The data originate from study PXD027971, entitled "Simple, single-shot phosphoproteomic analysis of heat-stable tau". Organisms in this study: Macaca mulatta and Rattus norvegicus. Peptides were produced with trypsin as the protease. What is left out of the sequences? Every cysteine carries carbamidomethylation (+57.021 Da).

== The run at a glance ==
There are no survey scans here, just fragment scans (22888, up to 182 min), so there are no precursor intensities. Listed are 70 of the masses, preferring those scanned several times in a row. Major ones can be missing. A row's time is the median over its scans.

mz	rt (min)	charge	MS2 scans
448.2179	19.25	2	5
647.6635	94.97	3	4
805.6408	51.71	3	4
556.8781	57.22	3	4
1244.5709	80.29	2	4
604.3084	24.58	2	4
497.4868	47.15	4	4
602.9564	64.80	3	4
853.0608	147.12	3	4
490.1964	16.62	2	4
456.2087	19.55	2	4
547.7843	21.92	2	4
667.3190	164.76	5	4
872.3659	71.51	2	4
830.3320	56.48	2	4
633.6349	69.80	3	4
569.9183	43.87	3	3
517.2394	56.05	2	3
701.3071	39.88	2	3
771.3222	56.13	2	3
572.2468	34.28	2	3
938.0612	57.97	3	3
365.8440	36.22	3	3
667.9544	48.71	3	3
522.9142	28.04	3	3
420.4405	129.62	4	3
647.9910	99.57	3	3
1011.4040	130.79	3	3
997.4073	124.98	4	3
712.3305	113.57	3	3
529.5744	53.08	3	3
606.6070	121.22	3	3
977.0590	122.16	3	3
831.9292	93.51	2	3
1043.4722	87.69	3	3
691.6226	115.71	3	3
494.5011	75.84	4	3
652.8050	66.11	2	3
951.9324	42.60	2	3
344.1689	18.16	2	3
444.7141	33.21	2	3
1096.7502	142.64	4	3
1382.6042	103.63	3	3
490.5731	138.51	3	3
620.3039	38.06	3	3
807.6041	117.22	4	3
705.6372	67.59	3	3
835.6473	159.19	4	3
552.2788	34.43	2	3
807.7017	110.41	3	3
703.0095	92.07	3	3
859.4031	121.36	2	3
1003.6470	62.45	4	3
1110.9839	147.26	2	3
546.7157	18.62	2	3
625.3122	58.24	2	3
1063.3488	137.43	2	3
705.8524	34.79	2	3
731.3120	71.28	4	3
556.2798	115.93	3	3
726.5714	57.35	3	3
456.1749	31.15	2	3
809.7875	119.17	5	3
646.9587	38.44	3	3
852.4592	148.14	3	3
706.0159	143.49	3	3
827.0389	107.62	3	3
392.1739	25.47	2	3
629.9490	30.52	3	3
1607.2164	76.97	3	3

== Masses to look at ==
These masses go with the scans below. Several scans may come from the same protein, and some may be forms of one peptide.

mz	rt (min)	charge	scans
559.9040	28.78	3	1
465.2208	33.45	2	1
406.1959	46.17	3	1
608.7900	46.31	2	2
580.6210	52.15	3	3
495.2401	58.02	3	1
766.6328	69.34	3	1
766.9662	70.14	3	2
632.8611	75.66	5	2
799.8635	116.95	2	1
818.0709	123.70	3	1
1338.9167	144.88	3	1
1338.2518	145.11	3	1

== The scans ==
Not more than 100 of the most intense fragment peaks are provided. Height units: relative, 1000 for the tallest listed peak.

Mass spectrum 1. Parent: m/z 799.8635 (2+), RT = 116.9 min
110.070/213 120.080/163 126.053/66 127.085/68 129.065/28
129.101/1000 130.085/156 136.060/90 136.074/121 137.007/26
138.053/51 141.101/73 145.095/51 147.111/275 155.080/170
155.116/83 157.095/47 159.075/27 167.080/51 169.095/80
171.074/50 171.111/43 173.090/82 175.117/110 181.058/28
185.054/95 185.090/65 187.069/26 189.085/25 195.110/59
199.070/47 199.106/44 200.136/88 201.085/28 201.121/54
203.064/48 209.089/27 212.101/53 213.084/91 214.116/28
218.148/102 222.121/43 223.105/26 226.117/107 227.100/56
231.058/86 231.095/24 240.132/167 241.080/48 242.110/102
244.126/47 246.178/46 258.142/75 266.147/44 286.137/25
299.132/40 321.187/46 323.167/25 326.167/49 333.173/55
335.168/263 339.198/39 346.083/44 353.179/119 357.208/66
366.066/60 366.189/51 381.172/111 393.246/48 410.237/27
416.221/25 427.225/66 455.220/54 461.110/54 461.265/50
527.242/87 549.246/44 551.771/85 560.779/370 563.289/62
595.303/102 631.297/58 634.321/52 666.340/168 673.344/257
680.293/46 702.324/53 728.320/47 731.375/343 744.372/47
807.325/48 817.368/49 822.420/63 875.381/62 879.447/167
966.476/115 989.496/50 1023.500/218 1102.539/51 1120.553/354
What each peak is: 147.111: y1 +K; 246.178: y2 +V; 393.246: y3 +F; 595.303: y5 +SD; 666.340: y6 +A; 822.420: y8 +GV; 879.447: y9 +G; 966.476: y10 +S; 1023.500: y11 +G; 1120.553: y12 +P; 560.779: y12^2; 199.070: b2 +[Gln->pyro-Glu]-QS; 366.066: b3 +S[Phospho]; 129.101: y1-H2O; 130.085: y1-NH3; 1102.539: y12-H2O; 551.771: y12-H2O^2; 181.058: b2-H2O; 381.172: b4-H3PO4; 171.074: a2; 214.116: internal GGV; 240.132: internal VAS-H2O; 242.110: internal PGS; 258.142: internal VAS; 299.132: internal PGSG; 455.220: internal PGSGGV; 120.080: imm(F)
Match: [Gln->pyro-Glu]-QSS[Phospho]LPGSGGVASDFVK, probability 0.80; else [Gln->pyro-Glu]-QS[Phospho]SLPGSGGVASDFVK, probability 0.10
Too few site-determining ions to place the modification firmly.
Source protein: non-specific serine/threonine protein kinase (Wnk2, A0A0G2KAS8, Rattus norvegicus)

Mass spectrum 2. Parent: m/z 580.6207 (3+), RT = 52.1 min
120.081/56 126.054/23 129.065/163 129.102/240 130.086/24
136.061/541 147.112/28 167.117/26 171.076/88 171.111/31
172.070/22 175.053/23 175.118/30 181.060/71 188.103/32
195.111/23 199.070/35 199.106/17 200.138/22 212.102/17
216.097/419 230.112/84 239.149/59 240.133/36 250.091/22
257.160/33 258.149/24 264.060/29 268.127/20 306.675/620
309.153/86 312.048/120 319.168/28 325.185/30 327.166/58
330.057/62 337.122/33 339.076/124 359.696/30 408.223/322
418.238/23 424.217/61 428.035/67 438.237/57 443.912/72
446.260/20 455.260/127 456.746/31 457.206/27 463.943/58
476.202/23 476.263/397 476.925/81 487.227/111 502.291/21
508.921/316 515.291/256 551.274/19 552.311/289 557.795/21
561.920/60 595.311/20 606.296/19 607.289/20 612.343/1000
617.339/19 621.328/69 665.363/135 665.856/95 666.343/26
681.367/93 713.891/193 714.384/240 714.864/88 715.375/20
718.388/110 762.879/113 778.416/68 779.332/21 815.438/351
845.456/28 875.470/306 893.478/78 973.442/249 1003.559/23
What each peak is: 175.118: y1 +R; 319.168: y3 +SG; 418.238: y4 +V; 515.291: y5 +P; 258.149: y5^2; 612.343: y6 +P; 306.675: y6^2; 973.442: y9 +PPS[Phospho]; 487.227: y9^2; 551.274: y10^2 +K; 762.879: y14^2; 508.921: y14^3; 216.097: b2 +TN; 595.311: y6-NH3; 681.367: y7-H3PO4; 778.416: y8-H3PO4; 875.470: y9-H3PO4; 438.237: y9-H3PO4^2; 1003.559: y10-H3PO4; 606.296: y11-H2O^2; 665.363: y13-H3PO4^2; 713.891: y14-H3PO4^2; 199.070: b2-NH3; 424.217: b8-NH3^2; 188.103: a2; 167.117: internal PP-CO; 171.111: internal PT-CO; 195.111: internal PP; 199.106: internal PT; 212.102: internal NP; 230.112: internal TQ; 257.160: internal QK; 309.153: internal NPP; 327.166: internal PTQ; 455.260: internal PTQK; 552.311: internal PPTQK
Match: TNPPTQKPPS[Phospho]PPVSGR, probability 0.99
Source protein: Abl interactor 1 (Abi1, Q9QZM5, Rattus norvegicus)

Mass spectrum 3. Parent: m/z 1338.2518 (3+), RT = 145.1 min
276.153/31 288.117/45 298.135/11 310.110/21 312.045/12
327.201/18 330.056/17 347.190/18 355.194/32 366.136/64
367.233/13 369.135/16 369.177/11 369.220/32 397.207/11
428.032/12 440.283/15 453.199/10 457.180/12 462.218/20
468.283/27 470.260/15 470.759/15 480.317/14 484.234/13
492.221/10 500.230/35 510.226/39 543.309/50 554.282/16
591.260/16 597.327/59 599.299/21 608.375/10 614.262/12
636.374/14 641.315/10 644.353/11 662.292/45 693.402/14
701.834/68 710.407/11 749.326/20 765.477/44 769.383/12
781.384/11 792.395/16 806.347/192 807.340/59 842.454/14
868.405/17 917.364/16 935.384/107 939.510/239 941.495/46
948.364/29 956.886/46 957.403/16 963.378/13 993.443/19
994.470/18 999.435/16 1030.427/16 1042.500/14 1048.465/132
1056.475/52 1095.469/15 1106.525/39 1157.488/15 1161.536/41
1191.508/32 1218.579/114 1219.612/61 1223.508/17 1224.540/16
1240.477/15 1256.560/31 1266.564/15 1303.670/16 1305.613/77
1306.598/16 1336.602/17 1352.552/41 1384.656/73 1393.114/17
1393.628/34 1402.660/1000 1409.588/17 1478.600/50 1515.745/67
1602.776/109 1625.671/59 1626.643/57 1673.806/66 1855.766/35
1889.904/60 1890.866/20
What each peak is: 276.153: y2 +EK; 347.190: y3 +A; 462.218: y4 +D; 591.260: y5 +E; 662.292: y6 +A; 749.326: y7 +S; 806.347: y8 +G; 935.384: y9 +E; 1048.465: y10 +L; 1218.579: y12 +GL; 1305.613: y13 +S; 1402.660: y14 +P; 701.834: y14^2; 1515.745: y15 +L; 1602.776: y16 +S; 1673.806: y17 +A; 1889.904: y19 +SE; 500.230: b4; 599.299: b5 +V; 957.403: b8 +QDD; 1223.508: b10 +HE; 1352.552: b11 +E; 1409.588: b12 +G; 1384.656: y14-H2O; 1478.600: b13-H3PO4; 1625.671: b14-H3PO4; 1855.766: b16-H3PO4; 956.886: b17-H3PO4^2; 1240.477: b22-H2O^2; 288.117: internal TEG; 355.194: internal LPSG
Match: LEEQVQDDHEEGS[Phospho]FTEGLSEASLPSGLLEGSAEDAEK, probability 0.90; else LEEQVQDDHEEGSFT[Phospho]EGLSEASLPSGLLEGSAEDAEK, probability 0.05
Too few site-determining ions to place the modification firmly.
Source protein: Caveolae-associated protein 2 (Cavin2, Q66H98, Rattus norvegicus)

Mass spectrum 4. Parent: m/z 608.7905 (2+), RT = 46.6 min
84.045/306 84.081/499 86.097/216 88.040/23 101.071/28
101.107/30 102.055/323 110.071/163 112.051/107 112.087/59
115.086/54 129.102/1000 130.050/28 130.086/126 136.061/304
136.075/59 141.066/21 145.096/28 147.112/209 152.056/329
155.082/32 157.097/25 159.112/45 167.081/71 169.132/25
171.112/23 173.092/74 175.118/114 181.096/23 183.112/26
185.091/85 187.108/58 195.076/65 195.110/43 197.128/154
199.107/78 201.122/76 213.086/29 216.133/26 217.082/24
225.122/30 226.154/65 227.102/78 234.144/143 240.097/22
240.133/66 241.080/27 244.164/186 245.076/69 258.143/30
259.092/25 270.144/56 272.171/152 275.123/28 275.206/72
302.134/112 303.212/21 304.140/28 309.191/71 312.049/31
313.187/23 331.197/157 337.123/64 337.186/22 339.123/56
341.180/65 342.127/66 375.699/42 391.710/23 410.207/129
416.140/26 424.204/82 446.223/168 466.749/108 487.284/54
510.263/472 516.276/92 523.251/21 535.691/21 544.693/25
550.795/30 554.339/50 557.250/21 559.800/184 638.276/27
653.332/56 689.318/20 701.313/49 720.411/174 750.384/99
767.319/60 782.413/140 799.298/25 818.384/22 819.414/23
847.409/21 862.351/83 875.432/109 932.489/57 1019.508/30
What each peak is: 147.112: y1 +K; 244.164: y2 +P; 516.276: y5 +SAN; 653.332: y6 +H; 750.384: y7 +P; 375.699: y7^2; 187.108: b2 +VS; 701.313: b6; 129.102: y1-H2O; 130.086: y1-NH3; 226.154: y2-H2O; 341.180: y3-NH3; 819.414: y8-H3PO4; 410.207: y8-H3PO4^2; 932.489: y9-H3PO4; 466.749: y9-H3PO4^2; 1019.508: y10-H3PO4; 510.263: y10-H3PO4^2; 875.432: b9-H3PO4; 159.112: a2; 559.800: precursor-H3PO4^2; 84.081: imm(K-NH3); 86.097: imm(L/I); 101.107: imm(K); 110.071: imm(H)
Match: VSLS[Phospho]PHSANPK, probability 0.99
Source protein: NAC alpha domain containing (Nacad, A0ABK0L8A8, Rattus norvegicus)

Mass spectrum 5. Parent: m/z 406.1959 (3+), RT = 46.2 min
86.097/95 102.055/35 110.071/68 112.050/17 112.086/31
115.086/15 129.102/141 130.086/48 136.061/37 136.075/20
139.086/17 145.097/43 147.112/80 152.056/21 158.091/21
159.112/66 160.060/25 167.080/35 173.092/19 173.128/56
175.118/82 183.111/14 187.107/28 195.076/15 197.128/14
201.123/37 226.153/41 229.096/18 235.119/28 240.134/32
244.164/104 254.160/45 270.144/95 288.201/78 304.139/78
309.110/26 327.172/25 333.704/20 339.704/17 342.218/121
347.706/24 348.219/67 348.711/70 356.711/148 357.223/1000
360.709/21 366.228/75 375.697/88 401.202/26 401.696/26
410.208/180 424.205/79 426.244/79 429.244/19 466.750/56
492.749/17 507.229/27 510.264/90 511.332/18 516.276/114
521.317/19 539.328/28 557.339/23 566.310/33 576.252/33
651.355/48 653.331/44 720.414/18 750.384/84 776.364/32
Same neutral mass as scan 4, in a different charge state and at about the same time. Recurring here: that scan's b2, y1, y2, y5, y6, y7 and y7^2.
What each peak is: 147.112: y1 +K; 244.164: y2 +P; 429.244: y4 +AN; 516.276: y5 +S; 653.331: y6 +H; 327.172: y6^2; 750.384: y7 +P; 375.697: y7^2; 187.107: b2 +VS; 129.102: y1-H2O; 130.086: y1-NH3; 226.153: y2-H2O; 410.208: y8-H3PO4^2; 466.750: y9-H3PO4^2; 507.229: y9-NH3^2; 510.264: y10-H3PO4^2; 159.112: a2; 86.097: imm(L/I); 110.071: imm(H)
Match: VSLS[Phospho]PHSANPK, probability 0.99
Source protein: NAC alpha domain containing (Nacad, A0ABK0L8A8, Rattus norvegicus)

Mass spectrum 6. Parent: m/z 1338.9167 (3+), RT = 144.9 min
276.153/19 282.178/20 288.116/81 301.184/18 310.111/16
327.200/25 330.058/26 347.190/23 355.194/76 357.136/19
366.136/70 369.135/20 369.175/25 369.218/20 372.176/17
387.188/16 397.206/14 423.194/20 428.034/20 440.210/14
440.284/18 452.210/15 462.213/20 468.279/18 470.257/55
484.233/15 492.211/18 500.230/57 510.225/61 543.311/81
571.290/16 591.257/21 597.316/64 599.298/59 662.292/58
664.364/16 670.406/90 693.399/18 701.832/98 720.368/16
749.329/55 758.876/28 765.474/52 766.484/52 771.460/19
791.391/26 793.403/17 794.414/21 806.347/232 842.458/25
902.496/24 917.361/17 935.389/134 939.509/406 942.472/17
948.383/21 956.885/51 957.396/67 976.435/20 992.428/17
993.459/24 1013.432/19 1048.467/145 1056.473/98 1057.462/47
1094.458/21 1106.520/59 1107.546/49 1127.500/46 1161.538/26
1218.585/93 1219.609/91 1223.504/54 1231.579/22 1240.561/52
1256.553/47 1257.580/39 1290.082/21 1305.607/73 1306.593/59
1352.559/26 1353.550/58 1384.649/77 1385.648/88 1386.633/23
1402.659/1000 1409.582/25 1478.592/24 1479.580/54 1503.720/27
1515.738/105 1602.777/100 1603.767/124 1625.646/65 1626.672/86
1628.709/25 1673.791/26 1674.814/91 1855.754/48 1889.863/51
What each peak is: 276.153: y2 +EK; 347.190: y3 +A; 462.213: y4 +D; 591.257: y5 +E; 662.292: y6 +A; 749.329: y7 +S; 806.347: y8 +G; 935.389: y9 +E; 1048.467: y10 +L; 1161.538: y11 +L; 1218.585: y12 +G; 1305.607: y13 +S; 1402.659: y14 +P; 701.832: y14^2; 1515.738: y15 +L; 1602.777: y16 +S; 1673.791: y17 +A; 1889.863: y19 +SE; 372.176: b3 +LEE; 500.230: b4 +Q; 599.298: b5 +V; 957.396: b8 +QDD; 1094.458: b9 +H; 1223.504: b10 +E; 1352.559: b11 +E; 1409.582: b12 +G; 1384.649: y14-H2O; 1385.648: y14-NH3; 993.459: y20-NH3^2; 1478.592: b13-H3PO4; 1625.646: b14-H3PO4; 1855.754: b16-H3PO4; 956.885: b17-H3PO4^2; 1013.432: b18-H3PO4^2; 288.116: internal TEG; 355.194: internal LPSG; 468.279: internal PSGLL; 597.316: internal PSGLLE; 1603.767: y16 M+1
Match: LEEQVQDDHEEGS[Phospho]FTEGLSEASLPSGLLEGSAEDAEK via the M+2 peak, probability 0.85; else LEEQVQDDHEEGSFT[Phospho]EGLSEASLPSGLLEGSAEDAEK via the M+2 peak, probability 0.15
Too few site-determining ions to place the modification firmly.
Source protein: Caveolae-associated protein 2 (Cavin2, Q66H98, Rattus norvegicus)

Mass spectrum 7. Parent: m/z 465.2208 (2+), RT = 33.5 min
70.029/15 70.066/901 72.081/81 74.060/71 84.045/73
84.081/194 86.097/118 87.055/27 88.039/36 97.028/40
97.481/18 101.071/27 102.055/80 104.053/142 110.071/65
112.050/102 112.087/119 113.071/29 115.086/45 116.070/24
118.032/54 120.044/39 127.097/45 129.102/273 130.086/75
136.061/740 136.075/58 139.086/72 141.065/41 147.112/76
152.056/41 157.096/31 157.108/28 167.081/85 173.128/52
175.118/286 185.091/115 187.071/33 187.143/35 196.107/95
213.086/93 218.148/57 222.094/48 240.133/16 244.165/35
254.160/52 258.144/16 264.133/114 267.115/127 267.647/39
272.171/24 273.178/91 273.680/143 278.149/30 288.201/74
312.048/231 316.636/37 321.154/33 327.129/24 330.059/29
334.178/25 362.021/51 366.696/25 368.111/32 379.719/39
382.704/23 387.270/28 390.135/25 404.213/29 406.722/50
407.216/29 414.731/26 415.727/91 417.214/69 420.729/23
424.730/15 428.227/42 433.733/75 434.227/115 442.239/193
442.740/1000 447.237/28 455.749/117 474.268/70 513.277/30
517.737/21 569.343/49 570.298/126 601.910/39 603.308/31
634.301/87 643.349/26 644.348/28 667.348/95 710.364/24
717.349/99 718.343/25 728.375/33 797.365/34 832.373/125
What each peak is: 175.118: y1 +R; 288.201: y2 +L; 474.268: y4 +GE; 603.308: y5 +E; 717.349: y6 +N; 832.373: y7 +D; 213.086: b2 +PD; 327.129: b3 +N; 157.108: y1-H2O; 185.091: a2; 70.066: imm(P); 84.045: imm(E-H2O); 86.097: imm(L/I); 87.055: imm(N); 88.039: imm(D); 102.055: imm(E); 112.087: imm(R-NH3)
Match: PDNEGELR, probability 0.85
Source protein: Solute carrier family 39 member 10 (EGK_04640, G7N8J4, Macaca mulatta)

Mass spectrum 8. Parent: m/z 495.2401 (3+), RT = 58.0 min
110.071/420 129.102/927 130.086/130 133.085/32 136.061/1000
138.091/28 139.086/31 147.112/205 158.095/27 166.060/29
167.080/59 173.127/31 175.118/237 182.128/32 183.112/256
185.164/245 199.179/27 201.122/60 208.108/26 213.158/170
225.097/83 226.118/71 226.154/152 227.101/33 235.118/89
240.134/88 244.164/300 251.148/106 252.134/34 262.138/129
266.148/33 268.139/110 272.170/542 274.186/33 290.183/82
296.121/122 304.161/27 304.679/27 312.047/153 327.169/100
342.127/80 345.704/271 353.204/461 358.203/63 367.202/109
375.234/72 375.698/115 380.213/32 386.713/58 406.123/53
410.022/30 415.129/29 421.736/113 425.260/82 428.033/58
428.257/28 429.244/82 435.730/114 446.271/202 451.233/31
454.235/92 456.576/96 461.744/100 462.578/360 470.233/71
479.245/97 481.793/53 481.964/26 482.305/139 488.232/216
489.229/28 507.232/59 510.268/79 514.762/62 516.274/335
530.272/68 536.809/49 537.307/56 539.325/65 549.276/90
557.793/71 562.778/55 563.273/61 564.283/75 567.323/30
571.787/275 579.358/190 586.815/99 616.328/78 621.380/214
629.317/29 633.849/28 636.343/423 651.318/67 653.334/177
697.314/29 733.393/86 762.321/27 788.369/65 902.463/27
Compared with scan 4, this peptide measures about 267.13 Da heavier. The peaks in common include that scan's y1, y2, y5, y6 and y7^2. Shifted by that mass: that scan's b2 to 454.235 (b4 here).
What each peak is: 147.112: y1 +K; 244.164: y2 +P; 358.203: y3 +N; 429.244: y4 +A; 516.274: y5 +S; 653.334: y6 +H; 327.169: y6^2; 375.698: y7^2 +P; 268.139: b2 +[Gln->pyro-Glu]-QR; 367.202: b3 +V; 454.235: b4 +S; 567.323: b5 +L; 129.102: y1-H2O; 130.086: y1-NH3; 226.154: y2-H2O; 510.268: y10-H3PO4^2; 636.343: b6-H3PO4; 733.393: b7-H3PO4; 435.730: b8-H3PO4^2; 479.245: b9-H3PO4^2; 514.762: b10-H3PO4^2; 571.787: b11-H3PO4^2; 539.325: a5; 462.578: precursor-H3PO4^3; 489.229: precursor-H2O^3; 110.071: imm(H)
Match: [Gln->pyro-Glu]-QRVSLS[Phospho]PHSANPK, probability 0.99
Source protein: NAC alpha domain containing (Nacad, A0ABK0L8A8, Rattus norvegicus)

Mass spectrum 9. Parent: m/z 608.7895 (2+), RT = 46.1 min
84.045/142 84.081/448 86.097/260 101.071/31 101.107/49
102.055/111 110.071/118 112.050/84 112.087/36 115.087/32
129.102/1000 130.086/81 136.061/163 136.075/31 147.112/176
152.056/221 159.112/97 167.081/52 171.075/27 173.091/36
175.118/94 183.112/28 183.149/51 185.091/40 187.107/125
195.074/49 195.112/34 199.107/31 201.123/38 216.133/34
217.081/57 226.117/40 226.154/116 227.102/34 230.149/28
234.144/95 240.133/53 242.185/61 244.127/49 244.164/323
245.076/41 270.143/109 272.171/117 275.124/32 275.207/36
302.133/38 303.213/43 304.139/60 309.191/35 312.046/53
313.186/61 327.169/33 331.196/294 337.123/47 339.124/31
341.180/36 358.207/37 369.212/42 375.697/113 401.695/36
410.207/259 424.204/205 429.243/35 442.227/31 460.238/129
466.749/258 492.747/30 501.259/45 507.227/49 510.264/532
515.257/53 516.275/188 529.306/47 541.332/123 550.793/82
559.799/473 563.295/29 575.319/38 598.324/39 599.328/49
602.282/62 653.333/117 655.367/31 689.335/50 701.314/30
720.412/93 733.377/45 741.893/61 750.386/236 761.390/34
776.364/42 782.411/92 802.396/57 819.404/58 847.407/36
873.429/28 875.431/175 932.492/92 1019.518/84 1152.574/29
Same neutral mass as scan 5, in a different charge state and at about the same time. The peaks in common include scan 5's y1, y2, y4, y5, y6, y6^2, y7 and y7^2.
What each peak is: 147.112: y1 +K; 244.164: y2 +P; 358.207: y3 +N; 429.243: y4 +A; 516.275: y5 +S; 653.333: y6 +H; 327.169: y6^2; 750.386: y7 +P; 375.697: y7^2; 187.107: b2 +VS; 129.102: y1-H2O; 130.086: y1-NH3; 226.154: y2-H2O; 341.180: y3-NH3; 819.404: y8-H3PO4; 410.207: y8-H3PO4^2; 932.492: y9-H3PO4; 466.749: y9-H3PO4^2; 507.227: y9-NH3^2; 1019.518: y10-H3PO4; 510.264: y10-H3PO4^2; 369.212: b4-H3PO4; 761.390: b8-H3PO4; 875.431: b9-H3PO4; 159.112: a2; 559.799: precursor-H3PO4^2; 183.112: internal SL-H2O; 201.123: internal SL; 84.081: imm(K-NH3); 86.097: imm(L/I); 101.107: imm(K); 110.071: imm(H)
Match: VSLS[Phospho]PHSANPK, probability 0.99
Source protein: NAC alpha domain containing (Nacad, A0ABK0L8A8, Rattus norvegicus)

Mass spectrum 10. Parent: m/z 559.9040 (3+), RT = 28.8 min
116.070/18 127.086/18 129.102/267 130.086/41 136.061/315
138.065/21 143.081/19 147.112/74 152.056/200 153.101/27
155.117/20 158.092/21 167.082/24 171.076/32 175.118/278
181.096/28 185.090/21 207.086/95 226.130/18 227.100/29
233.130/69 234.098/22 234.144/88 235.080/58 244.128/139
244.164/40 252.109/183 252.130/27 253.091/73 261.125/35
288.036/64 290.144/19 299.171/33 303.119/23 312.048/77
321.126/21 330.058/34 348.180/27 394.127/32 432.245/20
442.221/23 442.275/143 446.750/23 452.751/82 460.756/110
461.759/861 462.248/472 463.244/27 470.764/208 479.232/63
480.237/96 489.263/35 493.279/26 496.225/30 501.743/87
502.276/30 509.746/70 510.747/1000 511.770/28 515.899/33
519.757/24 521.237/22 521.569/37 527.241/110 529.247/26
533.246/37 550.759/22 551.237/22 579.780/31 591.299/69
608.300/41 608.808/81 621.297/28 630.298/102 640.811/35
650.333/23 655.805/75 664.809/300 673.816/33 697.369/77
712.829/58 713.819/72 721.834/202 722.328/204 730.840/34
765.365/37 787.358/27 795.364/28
What each peak is: 175.118: y1 +R; 348.180: y6^2; 442.221: y8^2 +TS; 529.247: y10^2 +SS; 579.780: y11^2 +T; 630.298: y12^2 +T; 252.109: b2 +HN; 158.092: y1-NH3; 591.299: y5-NH3; 765.365: y7-NH3; 621.297: y12-H2O^2; 664.809: y13-H3PO4^2; 721.834: y14-H3PO4^2; 234.098: b2-H2O; 235.080: b2-NH3; 321.126: b3-H3PO4; 527.241: precursor-H3PO4^3
Match: HNS[Phospho]TTSSTSSGGYRR, probability 0.85; else HNST[Phospho]TSSTSSGGYRR, probability 0.10
Too few site-determining ions to place the modification firmly.
Source protein: Abl interactor 1 (Abi1, Q9QZM5, Rattus norvegicus)

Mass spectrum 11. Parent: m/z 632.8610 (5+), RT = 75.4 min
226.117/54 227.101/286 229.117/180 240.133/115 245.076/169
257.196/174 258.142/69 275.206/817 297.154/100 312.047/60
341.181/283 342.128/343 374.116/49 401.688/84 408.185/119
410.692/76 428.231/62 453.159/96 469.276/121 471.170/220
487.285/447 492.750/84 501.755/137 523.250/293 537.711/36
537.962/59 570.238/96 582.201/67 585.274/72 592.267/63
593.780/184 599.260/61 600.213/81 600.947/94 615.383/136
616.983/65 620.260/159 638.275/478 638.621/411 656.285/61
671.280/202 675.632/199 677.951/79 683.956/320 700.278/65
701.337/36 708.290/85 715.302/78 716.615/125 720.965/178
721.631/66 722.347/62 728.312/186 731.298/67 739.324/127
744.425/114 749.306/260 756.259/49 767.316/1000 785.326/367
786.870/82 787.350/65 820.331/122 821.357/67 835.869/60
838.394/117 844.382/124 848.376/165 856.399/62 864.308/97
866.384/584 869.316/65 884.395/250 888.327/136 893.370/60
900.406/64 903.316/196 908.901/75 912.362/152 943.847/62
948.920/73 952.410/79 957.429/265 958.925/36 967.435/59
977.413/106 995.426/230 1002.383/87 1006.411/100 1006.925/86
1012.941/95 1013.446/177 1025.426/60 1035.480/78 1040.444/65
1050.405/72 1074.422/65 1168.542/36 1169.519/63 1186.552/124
What each peak is: no assignments
Match: no confident match

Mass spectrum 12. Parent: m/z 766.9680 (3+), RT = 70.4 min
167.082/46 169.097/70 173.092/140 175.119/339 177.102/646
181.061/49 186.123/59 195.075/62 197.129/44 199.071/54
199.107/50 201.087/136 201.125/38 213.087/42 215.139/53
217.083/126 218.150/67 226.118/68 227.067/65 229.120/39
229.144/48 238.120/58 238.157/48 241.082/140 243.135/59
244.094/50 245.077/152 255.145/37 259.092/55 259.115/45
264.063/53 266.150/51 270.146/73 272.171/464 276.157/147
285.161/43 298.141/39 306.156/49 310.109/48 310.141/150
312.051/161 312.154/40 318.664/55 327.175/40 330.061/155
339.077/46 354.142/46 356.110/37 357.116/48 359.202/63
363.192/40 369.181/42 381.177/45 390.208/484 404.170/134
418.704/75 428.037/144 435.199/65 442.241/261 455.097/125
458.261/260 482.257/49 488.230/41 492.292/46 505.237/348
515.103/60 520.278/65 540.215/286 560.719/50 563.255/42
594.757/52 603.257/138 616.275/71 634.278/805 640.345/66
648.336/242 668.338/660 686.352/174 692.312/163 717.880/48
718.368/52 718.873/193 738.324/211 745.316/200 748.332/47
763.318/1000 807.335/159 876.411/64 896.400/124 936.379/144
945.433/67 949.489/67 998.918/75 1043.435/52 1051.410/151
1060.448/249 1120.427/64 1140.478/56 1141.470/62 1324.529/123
What each peak is: 175.119: y1 +R; 390.208: y3 +SQ; 505.237: y4 +D; 634.278: y5 +E; 763.318: y6 +E; 876.411: y7 +L; 896.400: b8; 1140.478: b10 +DE; 616.275: y5-H2O; 745.316: y6-H2O; 945.433: y8-H3PO4; 1060.448: y9-H3PO4; 1324.529: b12-H3PO4; 177.102: a2; 306.156: internal PAH; 435.199: internal PAHE; 563.255: internal PAHEQ
Match: GFPAHEQEDEDS[Phospho]LEEDSQR via the M+1 peak, probability 0.99
Source protein: NAC alpha domain containing (Nacad, A0ABK0L8A8, Rattus norvegicus)

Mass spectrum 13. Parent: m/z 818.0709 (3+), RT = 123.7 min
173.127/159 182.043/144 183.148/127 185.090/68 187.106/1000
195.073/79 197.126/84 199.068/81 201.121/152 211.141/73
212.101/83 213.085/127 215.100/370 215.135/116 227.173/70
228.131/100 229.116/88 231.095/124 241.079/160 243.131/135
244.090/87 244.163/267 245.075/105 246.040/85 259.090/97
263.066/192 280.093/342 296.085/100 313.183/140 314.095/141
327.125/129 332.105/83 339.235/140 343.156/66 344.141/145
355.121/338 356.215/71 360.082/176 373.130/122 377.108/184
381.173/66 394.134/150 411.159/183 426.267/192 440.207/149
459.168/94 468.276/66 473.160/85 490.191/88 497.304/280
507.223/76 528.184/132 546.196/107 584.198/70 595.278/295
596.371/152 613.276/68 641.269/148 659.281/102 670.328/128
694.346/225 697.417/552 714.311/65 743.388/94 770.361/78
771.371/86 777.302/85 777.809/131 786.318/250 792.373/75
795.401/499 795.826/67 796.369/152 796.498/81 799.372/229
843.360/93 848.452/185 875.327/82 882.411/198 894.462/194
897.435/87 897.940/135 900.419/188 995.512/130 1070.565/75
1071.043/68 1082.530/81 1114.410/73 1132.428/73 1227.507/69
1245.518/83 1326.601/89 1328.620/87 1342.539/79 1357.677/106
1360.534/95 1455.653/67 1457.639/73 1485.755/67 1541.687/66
What each peak is: 244.163: y2 +PK; 411.159: y3 +S[Phospho]; 595.278: y5 +AL; 694.346: y6 +V; 795.401: y7 +T; 894.462: y8 +V; 995.512: y9 +T; 1326.601: y12 +SDE; 1455.653: y13 +E; 792.373: y14^2 +K; 897.435: y16^2 +PI; 215.100: b2 +DV; 344.141: b3 +E; 459.168: b4 +D; 546.196: b5 +S; 659.281: b6 +L; 1328.620: b12; 1457.639: b13 +E; 313.183: y3-H3PO4; 394.134: y3-NH3; 426.267: y4-H3PO4; 507.223: y4-NH3; 497.304: y5-H3PO4; 596.371: y6-H3PO4; 697.417: y7-H3PO4; 1357.677: y13-H3PO4; 1485.755: y14-H3PO4; 743.388: y14-H3PO4^2; 848.452: y16-H3PO4^2; 528.184: b5-H2O; 641.269: b6-H2O; 1541.687: b14-NH3; 187.106: a2; 173.127: internal SL-CO; 183.148: internal LP-CO; 201.121: internal SL; 211.141: internal LP; 213.085: internal ET-H2O; 229.116: internal VE; 231.095: internal ET; 245.075: internal ED; 314.095: internal EDS-H2O; 332.105: internal EDS; 339.235: internal PIK; 468.276: internal PIKE; 670.328: internal PIKESD; 897.940: y16^2 M+1
Match: DVEDSLPIKESDETVTVALS[Phospho]PK, probability 0.90
Source protein: Protein SON (Son, F1MAQ7, Rattus norvegicus)

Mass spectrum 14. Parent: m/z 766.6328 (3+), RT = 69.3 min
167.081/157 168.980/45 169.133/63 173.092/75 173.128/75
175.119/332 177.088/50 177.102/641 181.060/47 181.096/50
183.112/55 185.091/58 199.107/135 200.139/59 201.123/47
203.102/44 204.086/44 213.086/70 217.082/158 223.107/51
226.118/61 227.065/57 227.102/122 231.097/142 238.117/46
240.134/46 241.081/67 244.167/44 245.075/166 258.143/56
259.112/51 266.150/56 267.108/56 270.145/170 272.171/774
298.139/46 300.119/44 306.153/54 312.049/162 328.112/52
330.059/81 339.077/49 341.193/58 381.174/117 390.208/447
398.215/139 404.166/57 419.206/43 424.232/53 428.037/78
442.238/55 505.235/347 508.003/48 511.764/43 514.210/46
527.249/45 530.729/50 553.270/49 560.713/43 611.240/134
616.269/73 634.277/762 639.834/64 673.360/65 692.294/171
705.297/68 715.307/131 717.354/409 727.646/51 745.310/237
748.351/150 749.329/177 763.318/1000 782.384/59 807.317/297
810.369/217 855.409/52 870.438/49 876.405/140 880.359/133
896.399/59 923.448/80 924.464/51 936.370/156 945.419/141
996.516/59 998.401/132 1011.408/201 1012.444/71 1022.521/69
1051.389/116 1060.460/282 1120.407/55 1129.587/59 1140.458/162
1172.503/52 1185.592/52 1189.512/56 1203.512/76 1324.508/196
What each peak is: 175.119: y1 +R; 390.208: y3 +SQ; 505.235: y4 +D; 634.277: y5 +E; 763.318: y6 +E; 876.405: y7 +L; 1011.408: b9; 1140.458: b10 +E; 616.269: y5-H2O; 745.310: y6-H2O; 945.419: y8-H3PO4; 1060.460: y9-H3PO4; 530.729: y9-H3PO4^2; 998.401: y17-H3PO4^2; 749.329: b7-H2O; 1324.508: b12-H3PO4; 177.102: a2; 217.082: internal ED-CO; 227.065: internal ED-H2O; 245.075: internal ED; 267.108: internal HE; 306.153: internal PAH; 692.294: internal PAHEQE
Match: GFPAHEQEDEDS[Phospho]LEEDSQR, probability 0.99
Source protein: NAC alpha domain containing (Nacad, A0ABK0L8A8, Rattus norvegicus)

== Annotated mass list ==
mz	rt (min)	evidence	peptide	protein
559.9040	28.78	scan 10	HNS[Phospho]TTSSTSSGGYRR (site uncertain)	Abi1
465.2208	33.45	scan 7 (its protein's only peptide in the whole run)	PDNEGELR	Solute carrier family 39 member 10 (G7N8J4) (rests on one peptide)
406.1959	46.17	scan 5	VSLS[Phospho]PHSANPK	Nacad
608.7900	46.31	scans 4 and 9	VSLS[Phospho]PHSANPK	Nacad
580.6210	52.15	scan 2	TNPPTQKPPS[Phospho]PPVSGR	Abi1
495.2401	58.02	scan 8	[Gln->pyro-Glu]-QRVSLS[Phospho]PHSANPK	Nacad
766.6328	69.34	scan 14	GFPAHEQEDEDS[Phospho]LEEDSQR	Nacad
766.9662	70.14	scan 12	GFPAHEQEDEDS[Phospho]LEEDSQR via the M+1 peak	Nacad
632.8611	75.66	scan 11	unassigned	-
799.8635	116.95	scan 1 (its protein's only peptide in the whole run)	[Gln->pyro-Glu]-QSS[Phospho]LPGSGGVASDFVK (site uncertain)	Wnk2 (rests on one peptide)
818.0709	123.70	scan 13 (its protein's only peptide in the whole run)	DVEDSLPIKESDETVTVALS[Phospho]PK	Son (rests on one peptide)
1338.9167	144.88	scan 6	LEEQVQDDHEEGS[Phospho]FTEGLSEASLPSGLLEGSAEDAEK via the M+2 peak (site uncertain)	Cavin2
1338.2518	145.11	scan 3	LEEQVQDDHEEGS[Phospho]FTEGLSEASLPSGLLEGSAEDAEK (site uncertain)	Cavin2

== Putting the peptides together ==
- Scans 2 and 10: 2 peptides of Abl interactor 1 (Abi1, Q9QZM5, Rattus norvegicus). These scans cover residues 169-184 and 289-303 of its 476 residues.
- Scans 4, 5, 8, 9, 12 and 14: 3 peptides of NAC alpha domain containing (Nacad, A0ABK0L8A8, Rattus norvegicus). These scans cover residues 1408-1420 and 1453-1471 of its 1670 residues.